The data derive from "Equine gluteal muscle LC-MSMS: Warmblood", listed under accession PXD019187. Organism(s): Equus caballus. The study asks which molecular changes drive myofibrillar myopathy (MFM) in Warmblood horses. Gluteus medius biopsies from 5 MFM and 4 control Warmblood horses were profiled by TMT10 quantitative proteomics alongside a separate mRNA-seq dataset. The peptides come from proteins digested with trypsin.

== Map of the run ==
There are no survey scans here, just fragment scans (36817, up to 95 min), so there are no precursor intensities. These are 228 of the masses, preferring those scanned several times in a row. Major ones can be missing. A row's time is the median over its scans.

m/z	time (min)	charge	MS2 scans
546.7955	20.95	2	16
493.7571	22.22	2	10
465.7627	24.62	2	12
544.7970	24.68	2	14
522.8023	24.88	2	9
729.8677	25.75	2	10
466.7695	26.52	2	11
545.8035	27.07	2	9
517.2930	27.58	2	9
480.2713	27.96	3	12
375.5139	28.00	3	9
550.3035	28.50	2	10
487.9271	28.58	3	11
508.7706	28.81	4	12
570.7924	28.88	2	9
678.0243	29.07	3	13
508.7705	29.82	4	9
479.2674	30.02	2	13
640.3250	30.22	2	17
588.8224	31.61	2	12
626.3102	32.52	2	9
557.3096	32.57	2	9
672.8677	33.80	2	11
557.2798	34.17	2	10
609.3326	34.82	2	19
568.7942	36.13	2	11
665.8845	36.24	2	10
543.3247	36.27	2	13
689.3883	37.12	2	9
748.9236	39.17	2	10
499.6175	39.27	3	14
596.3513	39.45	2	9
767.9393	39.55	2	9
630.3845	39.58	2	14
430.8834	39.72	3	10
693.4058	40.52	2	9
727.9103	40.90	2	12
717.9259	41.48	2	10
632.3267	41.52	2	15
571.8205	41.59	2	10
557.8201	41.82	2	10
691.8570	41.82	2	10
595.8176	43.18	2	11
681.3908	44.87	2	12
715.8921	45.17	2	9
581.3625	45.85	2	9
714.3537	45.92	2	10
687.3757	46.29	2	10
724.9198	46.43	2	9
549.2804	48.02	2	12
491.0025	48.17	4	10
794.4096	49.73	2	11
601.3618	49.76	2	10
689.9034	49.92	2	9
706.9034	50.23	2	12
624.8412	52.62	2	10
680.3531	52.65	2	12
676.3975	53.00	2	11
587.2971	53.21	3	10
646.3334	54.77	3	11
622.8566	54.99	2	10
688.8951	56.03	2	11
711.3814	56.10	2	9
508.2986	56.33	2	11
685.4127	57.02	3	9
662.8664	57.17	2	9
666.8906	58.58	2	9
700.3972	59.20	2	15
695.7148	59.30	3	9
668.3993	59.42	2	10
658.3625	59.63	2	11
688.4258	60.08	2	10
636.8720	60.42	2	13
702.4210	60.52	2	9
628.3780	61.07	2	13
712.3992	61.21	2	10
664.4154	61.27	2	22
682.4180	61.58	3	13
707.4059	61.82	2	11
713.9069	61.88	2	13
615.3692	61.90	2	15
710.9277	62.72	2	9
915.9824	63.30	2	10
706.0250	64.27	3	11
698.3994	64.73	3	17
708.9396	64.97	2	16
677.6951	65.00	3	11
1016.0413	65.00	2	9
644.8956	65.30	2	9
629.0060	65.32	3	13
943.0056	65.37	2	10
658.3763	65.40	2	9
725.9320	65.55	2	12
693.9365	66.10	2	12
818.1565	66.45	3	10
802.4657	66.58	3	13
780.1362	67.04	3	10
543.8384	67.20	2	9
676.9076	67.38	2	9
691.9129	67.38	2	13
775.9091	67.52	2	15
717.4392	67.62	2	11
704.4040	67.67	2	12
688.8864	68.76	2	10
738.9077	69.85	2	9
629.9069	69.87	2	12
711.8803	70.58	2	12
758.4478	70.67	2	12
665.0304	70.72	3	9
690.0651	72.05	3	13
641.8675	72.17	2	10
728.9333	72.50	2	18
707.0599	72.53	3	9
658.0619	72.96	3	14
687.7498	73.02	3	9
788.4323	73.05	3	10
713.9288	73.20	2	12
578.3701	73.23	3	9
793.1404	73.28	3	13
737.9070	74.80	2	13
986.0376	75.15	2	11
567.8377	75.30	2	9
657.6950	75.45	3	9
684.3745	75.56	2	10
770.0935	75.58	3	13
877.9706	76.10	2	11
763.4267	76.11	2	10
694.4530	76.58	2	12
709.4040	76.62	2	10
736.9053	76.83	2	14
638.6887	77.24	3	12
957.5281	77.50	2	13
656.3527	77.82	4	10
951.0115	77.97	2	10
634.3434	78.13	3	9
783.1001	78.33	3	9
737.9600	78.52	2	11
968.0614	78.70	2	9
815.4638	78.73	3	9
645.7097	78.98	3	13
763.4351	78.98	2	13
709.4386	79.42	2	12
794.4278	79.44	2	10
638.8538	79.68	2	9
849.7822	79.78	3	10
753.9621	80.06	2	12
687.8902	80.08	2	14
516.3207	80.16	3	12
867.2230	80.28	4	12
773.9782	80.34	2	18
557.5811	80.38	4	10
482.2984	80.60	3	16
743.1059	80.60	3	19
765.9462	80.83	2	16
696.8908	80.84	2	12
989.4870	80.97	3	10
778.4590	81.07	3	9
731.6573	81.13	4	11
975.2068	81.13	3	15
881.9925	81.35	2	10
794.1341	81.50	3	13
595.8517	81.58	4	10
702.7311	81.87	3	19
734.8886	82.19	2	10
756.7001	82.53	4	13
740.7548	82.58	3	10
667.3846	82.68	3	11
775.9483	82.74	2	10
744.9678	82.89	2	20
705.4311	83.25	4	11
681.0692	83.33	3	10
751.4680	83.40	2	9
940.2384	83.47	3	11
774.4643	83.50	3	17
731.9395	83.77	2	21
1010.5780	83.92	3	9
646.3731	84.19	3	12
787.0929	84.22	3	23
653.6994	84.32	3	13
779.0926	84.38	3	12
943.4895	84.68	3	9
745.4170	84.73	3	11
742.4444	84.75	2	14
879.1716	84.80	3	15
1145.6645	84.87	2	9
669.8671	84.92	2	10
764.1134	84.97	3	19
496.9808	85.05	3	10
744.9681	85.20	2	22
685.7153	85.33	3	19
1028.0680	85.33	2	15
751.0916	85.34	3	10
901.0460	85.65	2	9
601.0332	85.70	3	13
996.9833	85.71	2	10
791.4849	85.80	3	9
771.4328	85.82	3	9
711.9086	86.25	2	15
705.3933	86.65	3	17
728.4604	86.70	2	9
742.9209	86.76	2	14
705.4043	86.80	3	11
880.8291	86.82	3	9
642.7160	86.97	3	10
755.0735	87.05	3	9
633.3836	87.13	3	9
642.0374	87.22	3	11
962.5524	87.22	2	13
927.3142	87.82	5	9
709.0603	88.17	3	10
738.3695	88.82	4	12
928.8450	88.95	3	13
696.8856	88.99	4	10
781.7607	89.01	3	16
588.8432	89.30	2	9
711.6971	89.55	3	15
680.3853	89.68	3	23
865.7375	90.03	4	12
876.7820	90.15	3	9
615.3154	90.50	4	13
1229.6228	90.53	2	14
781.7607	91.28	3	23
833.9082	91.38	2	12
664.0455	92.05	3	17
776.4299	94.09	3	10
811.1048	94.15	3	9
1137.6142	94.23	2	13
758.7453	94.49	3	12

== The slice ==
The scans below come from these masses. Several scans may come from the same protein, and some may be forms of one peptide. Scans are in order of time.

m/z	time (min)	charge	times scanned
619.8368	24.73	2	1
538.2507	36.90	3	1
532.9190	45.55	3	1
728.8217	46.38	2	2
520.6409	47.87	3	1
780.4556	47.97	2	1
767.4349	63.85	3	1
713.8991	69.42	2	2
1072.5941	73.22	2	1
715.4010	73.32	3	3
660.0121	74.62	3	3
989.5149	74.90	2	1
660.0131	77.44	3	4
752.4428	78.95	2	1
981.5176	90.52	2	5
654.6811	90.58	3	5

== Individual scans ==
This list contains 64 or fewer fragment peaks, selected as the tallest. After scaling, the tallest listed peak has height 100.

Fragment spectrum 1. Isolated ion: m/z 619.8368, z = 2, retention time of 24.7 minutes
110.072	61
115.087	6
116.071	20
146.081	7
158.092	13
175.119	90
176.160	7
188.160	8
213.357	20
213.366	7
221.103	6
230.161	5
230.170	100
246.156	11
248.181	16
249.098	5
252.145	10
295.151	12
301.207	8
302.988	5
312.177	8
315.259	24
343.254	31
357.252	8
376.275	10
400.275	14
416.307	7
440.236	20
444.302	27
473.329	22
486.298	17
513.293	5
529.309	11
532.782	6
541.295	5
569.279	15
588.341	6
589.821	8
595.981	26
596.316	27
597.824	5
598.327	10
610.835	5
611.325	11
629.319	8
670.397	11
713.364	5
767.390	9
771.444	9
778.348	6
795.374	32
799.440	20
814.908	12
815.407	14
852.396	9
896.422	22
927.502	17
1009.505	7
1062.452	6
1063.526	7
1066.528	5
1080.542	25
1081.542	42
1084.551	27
Sequences that fit:
1) (tmt)-LTPEEQHR (confident, 99%)
From: Reticulocalbin-2 (RCN2, A0A3Q2HWB7)
Peaks accounted for:
175.119 → y1
312.177 → y2
440.236 → y3
569.279 → y4
795.374 → y6
896.422 → y7
343.254 → b1
444.302 → b2
670.397 → b4
799.440 → b5
927.502 → b6
532.782 → b7++
158.092 → y1-NH3
295.151 → y2-NH3
778.348 → y6-NH3
315.259 → a1
416.307 → a2
771.444 → a5
610.835 → precursor-H2O++
611.325 → precursor-NH3++
110.072 → immonium H
230.170 → whole tag

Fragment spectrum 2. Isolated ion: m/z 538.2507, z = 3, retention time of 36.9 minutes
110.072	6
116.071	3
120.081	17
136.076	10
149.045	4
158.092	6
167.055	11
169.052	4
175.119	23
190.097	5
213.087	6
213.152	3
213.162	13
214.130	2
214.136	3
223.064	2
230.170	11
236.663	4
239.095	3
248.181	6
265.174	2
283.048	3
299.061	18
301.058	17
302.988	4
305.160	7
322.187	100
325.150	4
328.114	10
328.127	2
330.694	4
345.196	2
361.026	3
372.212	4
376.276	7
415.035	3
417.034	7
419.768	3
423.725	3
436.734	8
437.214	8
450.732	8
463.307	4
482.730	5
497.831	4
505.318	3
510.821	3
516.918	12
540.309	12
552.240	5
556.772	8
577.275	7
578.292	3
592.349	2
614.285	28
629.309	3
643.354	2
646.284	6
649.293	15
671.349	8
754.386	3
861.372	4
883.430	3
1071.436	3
Sequences that fit:
1) (tmt)-RNGMM(ox)EPDDFR (likely, 75%)
2) (tmt)-RNGM(ox)MEPDDFR (unlikely, 25%)
From: Actinin alpha 3 (ACTN3, E7D103)
Peaks accounted for (best match):
175.119 → y1
322.187 → y2
437.214 → y3
552.240 → y4
649.293 → y5
325.150 → y5++
482.730 → b6++
646.284 → b9++
158.092 → y1-NH3
305.160 → y2-NH3
861.372 → y7-CH4SO
540.309 → b3-NH3
671.349 → b4-NH3
516.918 → precursor-CH4SO+++
213.087 → int PD
328.114 → int PDD
120.081 → immonium F
230.170 → whole tag

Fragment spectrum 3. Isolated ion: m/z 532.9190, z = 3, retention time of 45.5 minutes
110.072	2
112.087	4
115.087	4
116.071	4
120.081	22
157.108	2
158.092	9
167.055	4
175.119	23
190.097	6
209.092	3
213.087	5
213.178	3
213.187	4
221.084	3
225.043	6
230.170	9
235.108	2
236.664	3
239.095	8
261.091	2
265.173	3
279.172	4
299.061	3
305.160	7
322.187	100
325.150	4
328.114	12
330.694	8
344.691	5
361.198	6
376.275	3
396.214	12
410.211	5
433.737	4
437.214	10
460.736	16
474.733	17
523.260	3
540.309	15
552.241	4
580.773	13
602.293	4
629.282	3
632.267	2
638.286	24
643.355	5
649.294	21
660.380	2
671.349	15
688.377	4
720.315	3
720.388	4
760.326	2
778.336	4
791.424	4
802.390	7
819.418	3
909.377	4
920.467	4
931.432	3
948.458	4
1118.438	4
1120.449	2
Sequences that fit:
1) (tmt)-RNGMMEPDDFR (confident, 99%)
From: Actinin alpha 3 (ACTN3, E7D103)
Peaks accounted for:
175.119 → y1
322.187 → y2
437.214 → y3
552.241 → y4
649.294 → y5
325.150 → y5++
778.336 → y6
909.377 → y7
279.172 → b3++
688.377 → b4
344.691 → b4++
819.418 → b5
410.211 → b5++
948.458 → b6
474.733 → b6++
523.260 → b7++
580.773 → b8++
638.286 → b9++
157.108 → y1-H2O
158.092 → y1-NH3
305.160 → y2-NH3
632.267 → y5-NH3
760.326 → y6-H2O
540.309 → b3-NH3
671.349 → b4-NH3
802.390 → b5-NH3
931.432 → b6-NH3
629.282 → b9-H2O++
660.380 → a4
791.424 → a5
920.467 → a6
213.087 → int PD
261.091 → int ME
328.114 → int PDD
112.087 → immonium R-NH3
120.081 → immonium F
230.170 → whole tag

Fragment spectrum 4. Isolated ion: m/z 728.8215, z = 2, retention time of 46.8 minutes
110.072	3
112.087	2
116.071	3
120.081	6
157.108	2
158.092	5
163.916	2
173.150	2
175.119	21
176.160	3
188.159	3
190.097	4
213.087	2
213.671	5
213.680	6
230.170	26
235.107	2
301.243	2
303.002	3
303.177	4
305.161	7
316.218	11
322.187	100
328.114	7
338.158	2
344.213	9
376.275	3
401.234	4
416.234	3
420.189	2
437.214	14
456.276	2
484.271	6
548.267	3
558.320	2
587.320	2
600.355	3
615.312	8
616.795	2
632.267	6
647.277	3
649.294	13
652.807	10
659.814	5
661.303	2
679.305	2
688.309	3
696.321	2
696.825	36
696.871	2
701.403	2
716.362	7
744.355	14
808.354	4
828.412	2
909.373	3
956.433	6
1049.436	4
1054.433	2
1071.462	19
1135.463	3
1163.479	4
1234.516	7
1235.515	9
Against scan 3, the neutral mass is about 140.11 Da lighter. Recurring here: scan 3's y1, y2, y3, y5 and y7. Shifted by that mass: that scan's b4 to 548.267 (b3 here), b5 to 679.305 (b4 here), b6 to 808.354 (b5 here).
Sequences that fit:
1) (tmt)-NGM(ox)MEPDDFR (confident, 99%)
From: Actinin alpha 3 (ACTN3, E7D103)
Peaks accounted for:
175.119 → y1
322.187 → y2
437.214 → y3
649.294 → y5
909.373 → y7
344.213 → b1
401.234 → b2
548.267 → b3
679.305 → b4
808.354 → b5
1135.463 → b8
157.108 → y1-H2O
158.092 → y1-NH3
305.161 → y2-NH3
420.189 → y3-NH3
632.267 → y5-NH3
1049.436 → y9-CH4SO
484.271 → b3-CH4SO
615.312 → b4-CH4SO
661.303 → b4-H2O
744.355 → b5-CH4SO
956.433 → b7-CH4SO
1071.462 → b8-CH4SO
316.218 → a1
696.825 → precursor-CH4SO++
213.087 → int PD
328.114 → int PDD
112.087 → immonium R-NH3
120.081 → immonium F
230.170 → whole tag

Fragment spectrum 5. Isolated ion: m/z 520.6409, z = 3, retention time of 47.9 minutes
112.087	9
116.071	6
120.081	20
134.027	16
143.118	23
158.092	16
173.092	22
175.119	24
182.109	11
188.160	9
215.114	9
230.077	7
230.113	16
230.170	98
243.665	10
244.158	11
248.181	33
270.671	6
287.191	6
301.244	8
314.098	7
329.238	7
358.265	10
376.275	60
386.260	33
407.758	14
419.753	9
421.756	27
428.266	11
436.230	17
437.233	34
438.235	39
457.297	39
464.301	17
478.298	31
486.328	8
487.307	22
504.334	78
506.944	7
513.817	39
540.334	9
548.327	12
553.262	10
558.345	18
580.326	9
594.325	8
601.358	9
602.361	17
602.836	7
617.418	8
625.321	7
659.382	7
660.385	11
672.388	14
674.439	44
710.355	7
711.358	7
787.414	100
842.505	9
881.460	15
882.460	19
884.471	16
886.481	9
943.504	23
Sequences that fit:
1) (tmt)-GVATNDVGIQK(tmt) (confident, 99%)
From: Electron transfer flavoprotein-ubiquinone oxidoreductase (ETFDH, F6PZ77)
Peaks accounted for:
376.275 → y1
504.334 → y2
617.418 → y3
674.439 → y4
287.191 → b1
386.260 → b2
457.297 → b3
558.345 → b4
672.388 → b5
787.414 → b6
886.481 → b7
943.504 → b8
486.328 → y2-H2O
487.307 → y2-NH3
244.158 → y2-NH3++
540.334 → b4-H2O
358.265 → a2
230.170 → whole tag

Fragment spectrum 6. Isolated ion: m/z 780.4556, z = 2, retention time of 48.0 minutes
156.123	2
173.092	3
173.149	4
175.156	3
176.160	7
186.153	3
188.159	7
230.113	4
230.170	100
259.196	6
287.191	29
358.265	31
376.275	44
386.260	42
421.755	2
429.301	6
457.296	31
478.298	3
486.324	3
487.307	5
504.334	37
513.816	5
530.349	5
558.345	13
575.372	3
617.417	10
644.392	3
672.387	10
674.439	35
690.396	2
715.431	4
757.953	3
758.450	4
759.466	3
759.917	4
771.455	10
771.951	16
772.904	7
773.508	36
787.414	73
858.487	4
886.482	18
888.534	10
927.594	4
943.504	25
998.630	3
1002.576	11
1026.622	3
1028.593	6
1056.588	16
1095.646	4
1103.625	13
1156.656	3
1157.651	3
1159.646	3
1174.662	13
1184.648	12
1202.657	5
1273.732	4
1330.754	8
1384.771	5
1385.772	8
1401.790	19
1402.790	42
The same neutral mass as scan 5, in a different charge state and at about the same time. The peaks in common include that scan's b5, b6, b7, b8, y1, y2, y3 and y4.
Sequences that fit:
1) (tmt)-GVATNDVGIQK(tmt) (confident, 99%)
From: Electron transfer flavoprotein-ubiquinone oxidoreductase (ETFDH, F6PZ77)
Peaks accounted for:
376.275 → y1
504.334 → y2
617.417 → y3
674.439 → y4
773.508 → y5
888.534 → y6
1002.576 → y7
1103.625 → y8
1174.662 → y9
1273.732 → y10
287.191 → b1
386.260 → b2
457.296 → b3
558.345 → b4
672.387 → b5
787.414 → b6
886.482 → b7
943.504 → b8
1056.588 → b9
1184.648 → b10
486.324 → y2-H2O
487.307 → y2-NH3
1156.656 → y9-H2O
259.196 → a1
358.265 → a2
429.301 → a3
530.349 → a4
644.392 → a5
858.487 → a7
1028.593 → a9
771.455 → precursor-H2O++
771.951 → precursor-NH3++
173.092 → int AT
230.170 → whole tag
1157.651 → y9-H2O isotope

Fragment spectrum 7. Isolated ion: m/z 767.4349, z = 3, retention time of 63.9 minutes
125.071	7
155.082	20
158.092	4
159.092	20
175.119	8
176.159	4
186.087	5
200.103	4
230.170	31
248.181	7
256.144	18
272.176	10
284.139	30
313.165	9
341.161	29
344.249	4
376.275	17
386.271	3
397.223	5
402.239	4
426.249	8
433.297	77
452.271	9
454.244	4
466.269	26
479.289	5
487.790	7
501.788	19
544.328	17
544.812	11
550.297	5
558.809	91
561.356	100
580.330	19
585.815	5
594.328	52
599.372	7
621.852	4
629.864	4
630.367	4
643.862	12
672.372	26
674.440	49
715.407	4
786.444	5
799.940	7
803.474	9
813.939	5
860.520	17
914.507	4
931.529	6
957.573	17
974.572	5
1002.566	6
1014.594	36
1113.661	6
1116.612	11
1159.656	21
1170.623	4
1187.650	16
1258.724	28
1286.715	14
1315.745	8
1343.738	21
Sequences that fit:
1) (tmt)-RQFAAQANAVGPWIQGK(tmt) (confident, 99%)
From: Actinin alpha 3 (ACTN3, E7D103)
Peaks accounted for:
376.275 → y1
433.297 → y2
561.356 → y3
674.440 → y4
860.520 → y5
957.573 → y6
479.289 → y6++
1014.594 → y7
1113.661 → y8
386.271 → b1
803.474 → b5
402.239 → b5++
931.529 → b6
466.269 → b6++
1002.566 → b7
501.788 → b7++
1116.612 → b8
558.809 → b8++
1187.650 → b9
594.328 → b9++
1286.715 → b10
643.862 → b10++
1343.738 → b11
672.372 → b11++
813.939 → b13++
544.328 → y3-NH3
715.407 → b4-NH3
786.444 → b5-NH3
914.507 → b6-NH3
550.297 → b8-NH3++
1170.623 → b9-NH3
585.815 → b9-NH3++
974.572 → a7
1159.656 → a9
1258.724 → a10
1315.745 → a11
155.082 → int GP
158.092 → int AN-CO
186.087 → int AN
200.103 → int AQ
256.144 → int PW-CO
284.139 → int PW
341.161 → int GPW
397.223 → int PWI
454.244 → int GPWI
159.092 → immonium W
230.170 → whole tag

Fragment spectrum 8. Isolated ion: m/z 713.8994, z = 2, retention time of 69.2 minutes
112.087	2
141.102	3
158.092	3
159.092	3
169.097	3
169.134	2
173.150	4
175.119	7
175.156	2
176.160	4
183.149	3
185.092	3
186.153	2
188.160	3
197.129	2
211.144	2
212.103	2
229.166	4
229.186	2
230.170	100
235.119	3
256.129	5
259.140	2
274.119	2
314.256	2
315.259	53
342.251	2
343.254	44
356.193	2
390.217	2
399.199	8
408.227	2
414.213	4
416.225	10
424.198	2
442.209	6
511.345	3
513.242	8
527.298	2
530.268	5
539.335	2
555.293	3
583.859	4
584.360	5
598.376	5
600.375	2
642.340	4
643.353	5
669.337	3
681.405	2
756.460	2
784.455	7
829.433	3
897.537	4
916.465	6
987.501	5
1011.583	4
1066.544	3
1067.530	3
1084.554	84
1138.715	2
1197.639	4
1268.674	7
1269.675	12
Sequences that fit:
1) (tmt)-IPASWINPSGR (confident, 99%)
From: Tripeptidyl-peptidase 2 (TPP2, F6RBW6)
Peaks accounted for:
175.119 → y1
416.225 → y4
530.268 → y5
643.353 → y6
829.433 → y7
916.465 → y8
987.501 → y9
1084.554 → y10
343.254 → b1
511.345 → b3
598.376 → b4
784.455 → b5
897.537 → b6
1011.583 → b7
158.092 → y1-NH3
399.199 → y4-NH3
513.242 → y5-NH3
1066.544 → y10-H2O
1067.530 → y10-NH3
315.259 → a1
756.460 → a5
141.102 → int PA-CO
169.097 → int PA
185.092 → int PS
212.103 → int NP
256.129 → int PAS
274.119 → int SW
414.213 → int WIN
442.209 → int PASW
555.293 → int PASWI
669.337 → int PASWIN
112.087 → immonium R-NH3
159.092 → immonium W
230.170 → whole tag

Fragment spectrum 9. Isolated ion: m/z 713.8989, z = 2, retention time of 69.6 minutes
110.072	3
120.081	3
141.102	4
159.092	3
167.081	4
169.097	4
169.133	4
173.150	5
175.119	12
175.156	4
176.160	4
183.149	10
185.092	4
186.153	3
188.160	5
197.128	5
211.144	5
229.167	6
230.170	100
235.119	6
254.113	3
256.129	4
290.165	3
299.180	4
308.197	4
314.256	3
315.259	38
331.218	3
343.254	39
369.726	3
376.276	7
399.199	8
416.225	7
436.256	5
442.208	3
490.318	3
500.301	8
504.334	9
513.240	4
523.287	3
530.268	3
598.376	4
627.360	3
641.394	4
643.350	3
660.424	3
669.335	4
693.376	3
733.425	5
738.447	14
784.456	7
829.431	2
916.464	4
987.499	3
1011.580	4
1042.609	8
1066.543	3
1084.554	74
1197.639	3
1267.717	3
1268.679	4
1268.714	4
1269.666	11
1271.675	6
Same precursor as scan 8 and at about the same time. Shared peaks include scan 8's y1, y4, y5, y6, y7, y8, y9 and y10.
Sequences that fit:
1) (tmt)-IPASWINPSGR (confident, 99%)
From: Tripeptidyl-peptidase 2 (TPP2, F6RBW6)
Peaks accounted for:
175.119 → y1
416.225 → y4
530.268 → y5
643.350 → y6
829.431 → y7
916.464 → y8
987.499 → y9
1084.554 → y10
343.254 → b1
598.376 → b4
784.456 → b5
1011.580 → b7
399.199 → y4-NH3
513.240 → y5-NH3
1066.543 → y10-H2O
315.259 → a1
141.102 → int PA-CO
167.081 → int PS-H2O
169.097 → int PA
185.092 → int PS
256.129 → int PAS
442.208 → int PASW
669.335 → int PASWIN
159.092 → immonium W
230.170 → whole tag

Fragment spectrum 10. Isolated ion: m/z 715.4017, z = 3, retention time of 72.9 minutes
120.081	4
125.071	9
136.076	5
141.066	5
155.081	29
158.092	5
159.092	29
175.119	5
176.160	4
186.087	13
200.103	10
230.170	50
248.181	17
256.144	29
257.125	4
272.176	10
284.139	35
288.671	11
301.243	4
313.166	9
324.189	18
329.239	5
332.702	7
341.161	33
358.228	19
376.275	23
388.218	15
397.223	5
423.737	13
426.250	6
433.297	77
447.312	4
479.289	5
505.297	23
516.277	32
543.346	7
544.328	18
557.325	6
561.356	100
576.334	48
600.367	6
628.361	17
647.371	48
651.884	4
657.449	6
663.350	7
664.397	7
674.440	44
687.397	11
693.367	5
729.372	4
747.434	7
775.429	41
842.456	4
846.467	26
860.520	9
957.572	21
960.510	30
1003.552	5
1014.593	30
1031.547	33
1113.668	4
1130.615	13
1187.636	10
Relative to scan 7, the neutral mass is about 156.10 Da lighter. Shared peaks include that scan's y2, y3, y4, y5, y6, y6++, y7 and y8. Moved by the same mass: scan 7's b5 to 647.371 (b4 here), b6 to 775.429 (b5 here), b7 to 846.467 (b6 here), b8 to 960.510 (b7 here), b9 to 1031.547 (b8 here).
Sequences that fit:
1) (tmt)-QFAAQANAVGPWIQGK(tmt) (confident, 99%)
From: Actinin alpha 3 (ACTN3, E7D103)
Peaks accounted for:
376.275 → y1
433.297 → y2
561.356 → y3
674.440 → y4
860.520 → y5
957.572 → y6
479.289 → y6++
1014.593 → y7
1113.668 → y8
358.228 → b1
505.297 → b2
576.334 → b3
647.371 → b4
775.429 → b5
846.467 → b6
960.510 → b7
1031.547 → b8
1130.615 → b9
1187.636 → b10
543.346 → y3-H2O
544.328 → y3-NH3
747.434 → a5
1003.552 → a8
155.081 → int GP
158.092 → int AN-CO
186.087 → int AN
200.103 → int AQ
256.144 → int PW-CO
257.125 → int ANA
284.139 → int PW
341.161 → int GPW
397.223 → int PWI
120.081 → immonium F
159.092 → immonium W
230.170 → whole tag

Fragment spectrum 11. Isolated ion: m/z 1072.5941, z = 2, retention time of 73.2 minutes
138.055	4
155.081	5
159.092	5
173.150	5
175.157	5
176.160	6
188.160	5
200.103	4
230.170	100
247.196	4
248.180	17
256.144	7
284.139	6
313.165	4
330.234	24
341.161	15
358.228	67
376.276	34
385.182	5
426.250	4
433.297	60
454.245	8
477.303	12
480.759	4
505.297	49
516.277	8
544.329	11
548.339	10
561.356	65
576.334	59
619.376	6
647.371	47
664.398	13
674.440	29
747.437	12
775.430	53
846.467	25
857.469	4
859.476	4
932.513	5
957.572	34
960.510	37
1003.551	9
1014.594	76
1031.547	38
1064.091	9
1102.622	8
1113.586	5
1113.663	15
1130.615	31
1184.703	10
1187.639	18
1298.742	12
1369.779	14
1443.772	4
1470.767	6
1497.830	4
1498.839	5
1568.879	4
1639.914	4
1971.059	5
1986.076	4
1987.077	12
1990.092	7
The same neutral mass as scan 10, at another charge and at about the same time. Shared peaks include scan 10's b10, y1, y2, y3, y4, y6, y7 and y8.
Sequences that fit:
1) (tmt)-QFAAQANAVGPWIQGK(tmt) (confident, 99%)
From: Actinin alpha 3 (ACTN3, E7D103)
Peaks accounted for:
376.276 → y1
433.297 → y2
561.356 → y3
674.440 → y4
957.572 → y6
1014.594 → y7
1113.663 → y8
1184.703 → y9
1298.742 → y10
1369.779 → y11
1497.830 → y12
1568.879 → y13
1639.914 → y14
358.228 → b1
505.297 → b2
576.334 → b3
647.371 → b4
775.430 → b5
846.467 → b6
960.510 → b7
1031.547 → b8
1130.615 → b9
1187.639 → b10
1470.767 → b12
544.329 → y3-NH3
1113.586 → b9-NH3
330.234 → a1
477.303 → a2
548.339 → a3
619.376 → a4
747.437 → a5
932.513 → a7
1003.551 → a8
1102.622 → a9
1064.091 → precursor-NH3++
155.081 → int GP
200.103 → int AQ
256.144 → int PW-CO
284.139 → int PW
341.161 → int GPW
385.182 → int AQAN
454.245 → int GPWI
159.092 → immonium W
230.170 → whole tag
1498.839 → y12 isotope

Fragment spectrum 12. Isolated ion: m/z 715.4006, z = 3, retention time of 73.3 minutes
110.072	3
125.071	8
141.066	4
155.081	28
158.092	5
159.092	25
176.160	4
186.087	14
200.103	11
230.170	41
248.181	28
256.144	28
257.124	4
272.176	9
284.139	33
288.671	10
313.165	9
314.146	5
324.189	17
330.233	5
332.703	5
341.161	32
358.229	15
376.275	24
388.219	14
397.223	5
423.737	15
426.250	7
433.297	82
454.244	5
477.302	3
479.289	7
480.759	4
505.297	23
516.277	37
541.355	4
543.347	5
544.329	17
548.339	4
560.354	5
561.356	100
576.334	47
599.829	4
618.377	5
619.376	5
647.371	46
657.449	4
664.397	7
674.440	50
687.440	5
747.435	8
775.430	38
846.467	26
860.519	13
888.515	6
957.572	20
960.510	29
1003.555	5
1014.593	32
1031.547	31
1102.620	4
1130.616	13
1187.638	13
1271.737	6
The same precursor as scan 10 and at about the same time. Recurring here: that scan's y1, y2, y3, y4, y5, y6, y6++ and y7.
Sequences that fit:
1) (tmt)-QFAAQANAVGPWIQGK(tmt) (confident, 99%)
From: Actinin alpha 3 (ACTN3, E7D103)
Peaks accounted for:
376.275 → y1
433.297 → y2
561.356 → y3
674.440 → y4
860.519 → y5
957.572 → y6
479.289 → y6++
1014.593 → y7
358.229 → b1
505.297 → b2
576.334 → b3
647.371 → b4
775.430 → b5
846.467 → b6
960.510 → b7
1031.547 → b8
1130.616 → b9
1187.638 → b10
543.347 → y3-H2O
544.329 → y3-NH3
330.233 → a1
477.302 → a2
548.339 → a3
619.376 → a4
747.435 → a5
1003.555 → a8
1102.620 → a9
155.081 → int GP
158.092 → int AN-CO
186.087 → int AN
200.103 → int AQ
256.144 → int PW-CO
257.124 → int ANA
284.139 → int PW
314.146 → int QAN
341.161 → int GPW
397.223 → int PWI
454.244 → int GPWI
159.092 → immonium W
230.170 → whole tag

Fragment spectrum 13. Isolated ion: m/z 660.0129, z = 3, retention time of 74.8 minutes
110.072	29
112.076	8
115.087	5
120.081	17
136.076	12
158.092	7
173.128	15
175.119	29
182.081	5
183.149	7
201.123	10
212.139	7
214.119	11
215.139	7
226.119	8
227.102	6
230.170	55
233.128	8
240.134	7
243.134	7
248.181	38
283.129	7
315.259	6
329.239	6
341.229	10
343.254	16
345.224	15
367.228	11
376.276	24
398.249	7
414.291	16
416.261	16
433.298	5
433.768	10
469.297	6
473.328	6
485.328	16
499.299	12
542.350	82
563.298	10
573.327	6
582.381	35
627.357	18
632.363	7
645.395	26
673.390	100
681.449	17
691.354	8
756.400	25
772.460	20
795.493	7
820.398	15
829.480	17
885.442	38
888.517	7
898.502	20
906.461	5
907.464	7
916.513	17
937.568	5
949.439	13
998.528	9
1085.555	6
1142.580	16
Sequences that fit:
1) (tmt)-LAAGMVGSLEEQM(ox)AGLR (confident, 99%)
From: Actinin alpha 3 (ACTN3, E7D103)
Peaks accounted for:
175.119 → y1
345.224 → y3
416.261 → y4
563.298 → y5
691.354 → y6
820.398 → y7
949.439 → y8
343.254 → b1
414.291 → b2
485.328 → b3
542.350 → b4
673.390 → b5
772.460 → b6
829.480 → b7
916.513 → b8
158.092 → y1-NH3
398.249 → y4-H2O
499.299 → y5-CH4SO
627.357 → y6-CH4SO
756.400 → y7-CH4SO
885.442 → y8-CH4SO
998.528 → y9-CH4SO
1085.555 → y10-CH4SO
1142.580 → y11-CH4SO
898.502 → b8-H2O
315.259 → a1
645.395 → a5
888.517 → a8
173.128 → int SL-CO
201.123 → int SL
215.139 → int LE-CO
243.134 → int LE
230.170 → whole tag

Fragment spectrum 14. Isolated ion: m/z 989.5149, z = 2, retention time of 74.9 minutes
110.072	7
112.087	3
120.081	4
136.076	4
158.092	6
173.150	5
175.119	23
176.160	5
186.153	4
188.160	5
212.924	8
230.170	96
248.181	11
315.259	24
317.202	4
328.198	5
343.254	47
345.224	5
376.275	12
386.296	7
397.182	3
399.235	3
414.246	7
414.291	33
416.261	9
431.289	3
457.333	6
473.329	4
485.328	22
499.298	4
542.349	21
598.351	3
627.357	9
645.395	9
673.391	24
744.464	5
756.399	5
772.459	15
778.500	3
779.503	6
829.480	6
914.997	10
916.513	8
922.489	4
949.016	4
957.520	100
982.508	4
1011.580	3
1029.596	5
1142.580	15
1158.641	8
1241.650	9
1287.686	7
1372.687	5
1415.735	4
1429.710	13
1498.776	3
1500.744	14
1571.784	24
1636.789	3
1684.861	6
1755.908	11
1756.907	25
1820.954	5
Same neutral mass as scan 13, in a different charge state and at about the same time. Shared peaks include scan 13's b4, b5, b6, b7, b8, y1, y3 and y4.
Sequences that fit:
1) (tmt)-LAAGMVGSLEEQM(ox)AGLR (confident, 99%)
From: Actinin alpha 3 (ACTN3, E7D103)
Peaks accounted for:
175.119 → y1
345.224 → y3
416.261 → y4
343.254 → b1
414.291 → b2
485.328 → b3
542.349 → b4
673.391 → b5
772.459 → b6
829.480 → b7
916.513 → b8
1029.596 → b9
1158.641 → b10
1287.686 → b11
1415.735 → b12
158.092 → y1-NH3
328.198 → y3-NH3
399.235 → y4-NH3
499.298 → y5-CH4SO
627.357 → y6-CH4SO
756.399 → y7-CH4SO
1142.580 → y11-CH4SO
1241.650 → y12-CH4SO
1372.687 → y13-CH4SO
1429.710 → y14-CH4SO
1500.744 → y15-CH4SO
1571.784 → y16-CH4SO
1011.580 → b9-H2O
1498.776 → b13-CH4SO
315.259 → a1
386.296 → a2
457.333 → a3
645.395 → a5
744.464 → a6
957.520 → precursor-CH4SO++
112.087 → immonium R-NH3
230.170 → whole tag

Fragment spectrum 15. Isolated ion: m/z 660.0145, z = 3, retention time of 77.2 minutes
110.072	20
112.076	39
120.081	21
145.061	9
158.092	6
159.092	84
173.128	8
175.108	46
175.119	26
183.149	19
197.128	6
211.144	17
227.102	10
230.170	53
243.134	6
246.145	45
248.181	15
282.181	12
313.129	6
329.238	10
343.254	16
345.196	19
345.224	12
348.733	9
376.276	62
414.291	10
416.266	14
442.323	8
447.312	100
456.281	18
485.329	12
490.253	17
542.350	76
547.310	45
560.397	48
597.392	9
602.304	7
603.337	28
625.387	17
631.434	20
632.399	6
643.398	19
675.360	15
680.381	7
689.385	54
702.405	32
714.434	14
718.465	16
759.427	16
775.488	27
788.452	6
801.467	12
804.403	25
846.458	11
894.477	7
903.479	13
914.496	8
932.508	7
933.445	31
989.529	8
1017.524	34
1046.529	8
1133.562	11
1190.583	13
The same precursor as scan 13, but 2 min later. A modification may sit on another residue here, which would move the fragments between the two sites. Recurring here: scan 13's b1, b2, b3, b4, y1 and y3.
Sequences that fit:
1) (tmt)-LAAGM(ox)VGSLEEQMAGLR (confident, 99%)
From: Actinin alpha 3 (ACTN3, E7D103)
Peaks accounted for:
175.119 → y1
345.224 → y3
675.360 → y6
804.403 → y7
933.445 → y8
1046.529 → y9
1133.562 → y10
1190.583 → y11
343.254 → b1
414.291 → b2
485.329 → b3
542.350 → b4
689.385 → b5
788.452 → b6
932.508 → b8
158.092 → y1-NH3
625.387 → b5-CH4SO
914.496 → b8-H2O
989.529 → precursor++
230.170 → whole tag

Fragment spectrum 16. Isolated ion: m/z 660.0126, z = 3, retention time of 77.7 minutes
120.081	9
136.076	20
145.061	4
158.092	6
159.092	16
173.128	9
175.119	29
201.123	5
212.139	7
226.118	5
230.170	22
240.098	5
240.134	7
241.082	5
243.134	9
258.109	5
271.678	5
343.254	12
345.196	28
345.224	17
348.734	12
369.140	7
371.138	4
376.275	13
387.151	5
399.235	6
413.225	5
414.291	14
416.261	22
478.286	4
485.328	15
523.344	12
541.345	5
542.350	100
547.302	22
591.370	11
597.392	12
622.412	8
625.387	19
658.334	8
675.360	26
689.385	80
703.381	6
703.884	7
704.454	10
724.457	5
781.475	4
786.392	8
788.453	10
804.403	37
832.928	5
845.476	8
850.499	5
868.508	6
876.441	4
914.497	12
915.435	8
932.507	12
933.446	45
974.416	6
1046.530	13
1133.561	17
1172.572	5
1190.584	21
Same neutral mass as scan 14, in a different charge state, but 3 min later. A modification may sit on another residue here, which would move the fragments between the two sites. The peaks in common include scan 14's b1, b2, b3, b4, y1, y3 and y4.
Sequences that fit:
1) (tmt)-LAAGM(ox)VGSLEEQMAGLR (confident, 99%)
From: Actinin alpha 3 (ACTN3, E7D103)
Peaks accounted for:
175.119 → y1
345.224 → y3
416.261 → y4
547.302 → y5
675.360 → y6
804.403 → y7
933.446 → y8
1046.530 → y9
1133.561 → y10
1190.584 → y11
343.254 → b1
414.291 → b2
485.328 → b3
542.350 → b4
689.385 → b5
788.453 → b6
845.476 → b7
932.507 → b8
158.092 → y1-NH3
399.235 → y4-NH3
658.334 → y6-NH3
786.392 → y7-H2O
915.435 → y8-H2O
1172.572 → y11-H2O
625.387 → b5-CH4SO
724.457 → b6-CH4SO
781.475 → b7-CH4SO
868.508 → b8-CH4SO
914.497 → b8-H2O
145.061 → int GS
173.128 → int SL-CO
201.123 → int SL
240.098 → int EQ-H2O
243.134 → int LE
258.109 → int EQ
369.140 → int EEQ-H2O
387.151 → int EEQ
230.170 → whole tag

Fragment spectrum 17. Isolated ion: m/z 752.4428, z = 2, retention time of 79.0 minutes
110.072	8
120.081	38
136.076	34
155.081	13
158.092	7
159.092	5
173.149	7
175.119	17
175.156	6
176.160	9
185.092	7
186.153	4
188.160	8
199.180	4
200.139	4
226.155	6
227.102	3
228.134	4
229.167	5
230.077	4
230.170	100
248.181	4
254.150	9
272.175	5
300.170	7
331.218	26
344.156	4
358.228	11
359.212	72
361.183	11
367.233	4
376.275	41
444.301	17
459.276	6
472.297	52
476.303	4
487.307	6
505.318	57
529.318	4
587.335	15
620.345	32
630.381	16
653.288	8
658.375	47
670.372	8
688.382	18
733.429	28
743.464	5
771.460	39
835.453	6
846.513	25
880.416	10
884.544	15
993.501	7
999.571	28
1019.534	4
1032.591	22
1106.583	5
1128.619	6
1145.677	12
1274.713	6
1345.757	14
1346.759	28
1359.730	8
Sequences that fit:
1) (tmt)-ELWLIDEK(tmt) (confident, 99%)
From: Electron transfer flavoprotein-ubiquinone oxidoreductase (ETFDH, F6PZ77)
Peaks accounted for:
376.275 → y1
505.318 → y2
620.345 → y3
733.429 → y4
846.513 → y5
1032.591 → y6
1145.677 → y7
359.212 → b1
472.297 → b2
658.375 → b3
771.460 → b4
884.544 → b5
999.571 → b6
1128.619 → b7
487.307 → y2-H2O
331.218 → a1
444.301 → a2
630.381 → a3
743.464 → a4
272.175 → int LW-CO
300.170 → int LW
159.092 → immonium W
230.170 → whole tag

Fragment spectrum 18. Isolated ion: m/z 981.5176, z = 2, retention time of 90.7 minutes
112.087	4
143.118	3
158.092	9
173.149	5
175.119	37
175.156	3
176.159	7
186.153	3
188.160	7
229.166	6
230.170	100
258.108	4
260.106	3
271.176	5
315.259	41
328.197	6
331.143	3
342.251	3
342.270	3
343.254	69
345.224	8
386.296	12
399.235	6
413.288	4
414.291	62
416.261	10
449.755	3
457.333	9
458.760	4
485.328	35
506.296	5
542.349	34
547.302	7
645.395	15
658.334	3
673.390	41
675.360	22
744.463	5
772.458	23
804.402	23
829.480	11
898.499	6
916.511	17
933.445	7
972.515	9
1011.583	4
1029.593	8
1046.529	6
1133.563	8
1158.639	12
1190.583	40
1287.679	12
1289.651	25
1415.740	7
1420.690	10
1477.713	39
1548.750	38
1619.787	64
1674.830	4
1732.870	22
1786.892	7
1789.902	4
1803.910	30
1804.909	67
Against scan 14, the neutral mass is about 15.99 Da lighter. The peaks in common include that scan's b8, b9, b10, b11, b12, y1, y3 and y4.
Sequences that fit:
1) (tmt)-LAAGMVGSLEEQMAGLR (confident, 99%)
From: Actinin alpha 3 (ACTN3, E7D103)
Peaks accounted for:
175.119 → y1
345.224 → y3
416.261 → y4
547.302 → y5
675.360 → y6
804.402 → y7
933.445 → y8
1046.529 → y9
1133.563 → y10
1190.583 → y11
1289.651 → y12
1420.690 → y13
1477.713 → y14
1548.750 → y15
1619.787 → y16
343.254 → b1
414.291 → b2
485.328 → b3
542.349 → b4
673.390 → b5
772.458 → b6
829.480 → b7
916.511 → b8
1029.593 → b9
1158.639 → b10
1287.679 → b11
1415.740 → b12
1674.830 → b15
158.092 → y1-NH3
271.176 → y2-NH3
328.197 → y3-NH3
399.235 → y4-NH3
658.334 → y6-NH3
898.499 → b8-H2O
1011.583 → b9-H2O
315.259 → a1
386.296 → a2
457.333 → a3
645.395 → a5
744.463 → a6
972.515 → precursor-H2O++
258.108 → int EQ
260.106 → int QM
331.143 → int QMA
112.087 → immonium R-NH3
230.170 → whole tag

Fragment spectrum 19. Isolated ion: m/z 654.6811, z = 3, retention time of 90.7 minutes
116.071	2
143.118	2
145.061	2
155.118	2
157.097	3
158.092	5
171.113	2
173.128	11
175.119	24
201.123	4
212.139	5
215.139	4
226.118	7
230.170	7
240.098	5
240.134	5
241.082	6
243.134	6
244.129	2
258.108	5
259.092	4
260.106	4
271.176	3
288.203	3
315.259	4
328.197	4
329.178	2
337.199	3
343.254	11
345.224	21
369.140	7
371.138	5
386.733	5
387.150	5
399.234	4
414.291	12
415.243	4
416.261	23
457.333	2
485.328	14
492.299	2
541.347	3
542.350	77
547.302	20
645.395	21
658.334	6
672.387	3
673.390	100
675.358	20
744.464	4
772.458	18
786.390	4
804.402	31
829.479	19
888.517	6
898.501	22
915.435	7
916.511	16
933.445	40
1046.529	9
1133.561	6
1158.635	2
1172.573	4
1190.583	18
Same neutral mass as scan 18, in a different charge state and at about the same time. Shared peaks include scan 18's y4, y5, y6, y7, y8, y9, y10 and y11.
Sequences that fit:
1) (tmt)-LAAGMVGSLEEQMAGLR (confident, 99%)
From: Actinin alpha 3 (ACTN3, E7D103)
Peaks accounted for:
175.119 → y1
288.203 → y2
345.224 → y3
416.261 → y4
547.302 → y5
675.358 → y6
804.402 → y7
933.445 → y8
1046.529 → y9
1133.561 → y10
1190.583 → y11
343.254 → b1
414.291 → b2
485.328 → b3
542.350 → b4
673.390 → b5
772.458 → b6
829.479 → b7
916.511 → b8
1158.635 → b10
158.092 → y1-NH3
271.176 → y2-NH3
328.197 → y3-NH3
399.234 → y4-NH3
658.334 → y6-NH3
786.390 → y7-H2O
915.435 → y8-H2O
1172.573 → y11-H2O
898.501 → b8-H2O
315.259 → a1
457.333 → a3
645.395 → a5
744.464 → a6
888.517 → a8
143.118 → int GL-CO
145.061 → int GS
157.097 → int VG
171.113 → int GL
173.128 → int SL-CO
201.123 → int SL
215.139 → int LE-CO
226.118 → int VGS-H2O
240.098 → int EQ-H2O
241.082 → int EE-H2O
243.134 → int LE
244.129 → int VGS
258.108 → int EQ
259.092 → int EE
260.106 → int QM
369.140 → int EEQ-H2O
387.150 → int EEQ
230.170 → whole tag

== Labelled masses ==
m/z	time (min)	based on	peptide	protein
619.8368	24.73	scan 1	(tmt)-LTPEEQHR	RCN2
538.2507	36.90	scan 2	(tmt)-RNGMM(ox)EPDDFR (site uncertain)	ACTN3
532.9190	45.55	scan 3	(tmt)-RNGMMEPDDFR	ACTN3
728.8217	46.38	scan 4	(tmt)-NGM(ox)MEPDDFR	ACTN3
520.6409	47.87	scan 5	(tmt)-GVATNDVGIQK(tmt)	ETFDH
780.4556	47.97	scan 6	(tmt)-GVATNDVGIQK(tmt)	ETFDH
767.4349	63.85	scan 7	(tmt)-RQFAAQANAVGPWIQGK(tmt)	ACTN3
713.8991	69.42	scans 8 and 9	(tmt)-IPASWINPSGR	TPP2
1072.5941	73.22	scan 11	(tmt)-QFAAQANAVGPWIQGK(tmt)	ACTN3
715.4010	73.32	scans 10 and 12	(tmt)-QFAAQANAVGPWIQGK(tmt)	ACTN3
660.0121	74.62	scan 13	(tmt)-LAAGMVGSLEEQM(ox)AGLR	ACTN3
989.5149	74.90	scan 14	(tmt)-LAAGMVGSLEEQM(ox)AGLR	ACTN3
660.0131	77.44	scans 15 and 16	(tmt)-LAAGM(ox)VGSLEEQMAGLR	ACTN3
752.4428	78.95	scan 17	(tmt)-ELWLIDEK(tmt)	ETFDH
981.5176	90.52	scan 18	(tmt)-LAAGMVGSLEEQMAGLR	ACTN3
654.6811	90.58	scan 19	(tmt)-LAAGMVGSLEEQMAGLR	ACTN3

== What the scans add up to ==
- Scans 2, 3, 4, 7, 10, 11, 12, 13, 14, 15, 16, 18 and 19: 5 peptides of Actinin alpha 3 (ACTN3, E7D103). These scans cover residues 648-664, 671-687 and 777-787 of its 902 residues.
- Scans 5, 6 and 17: 2 peptides of Electron transfer flavoprotein-ubiquinone oxidoreductase (ETFDH, F6PZ77). These scans cover residues 233-243 and 297-304 of its 637 residues.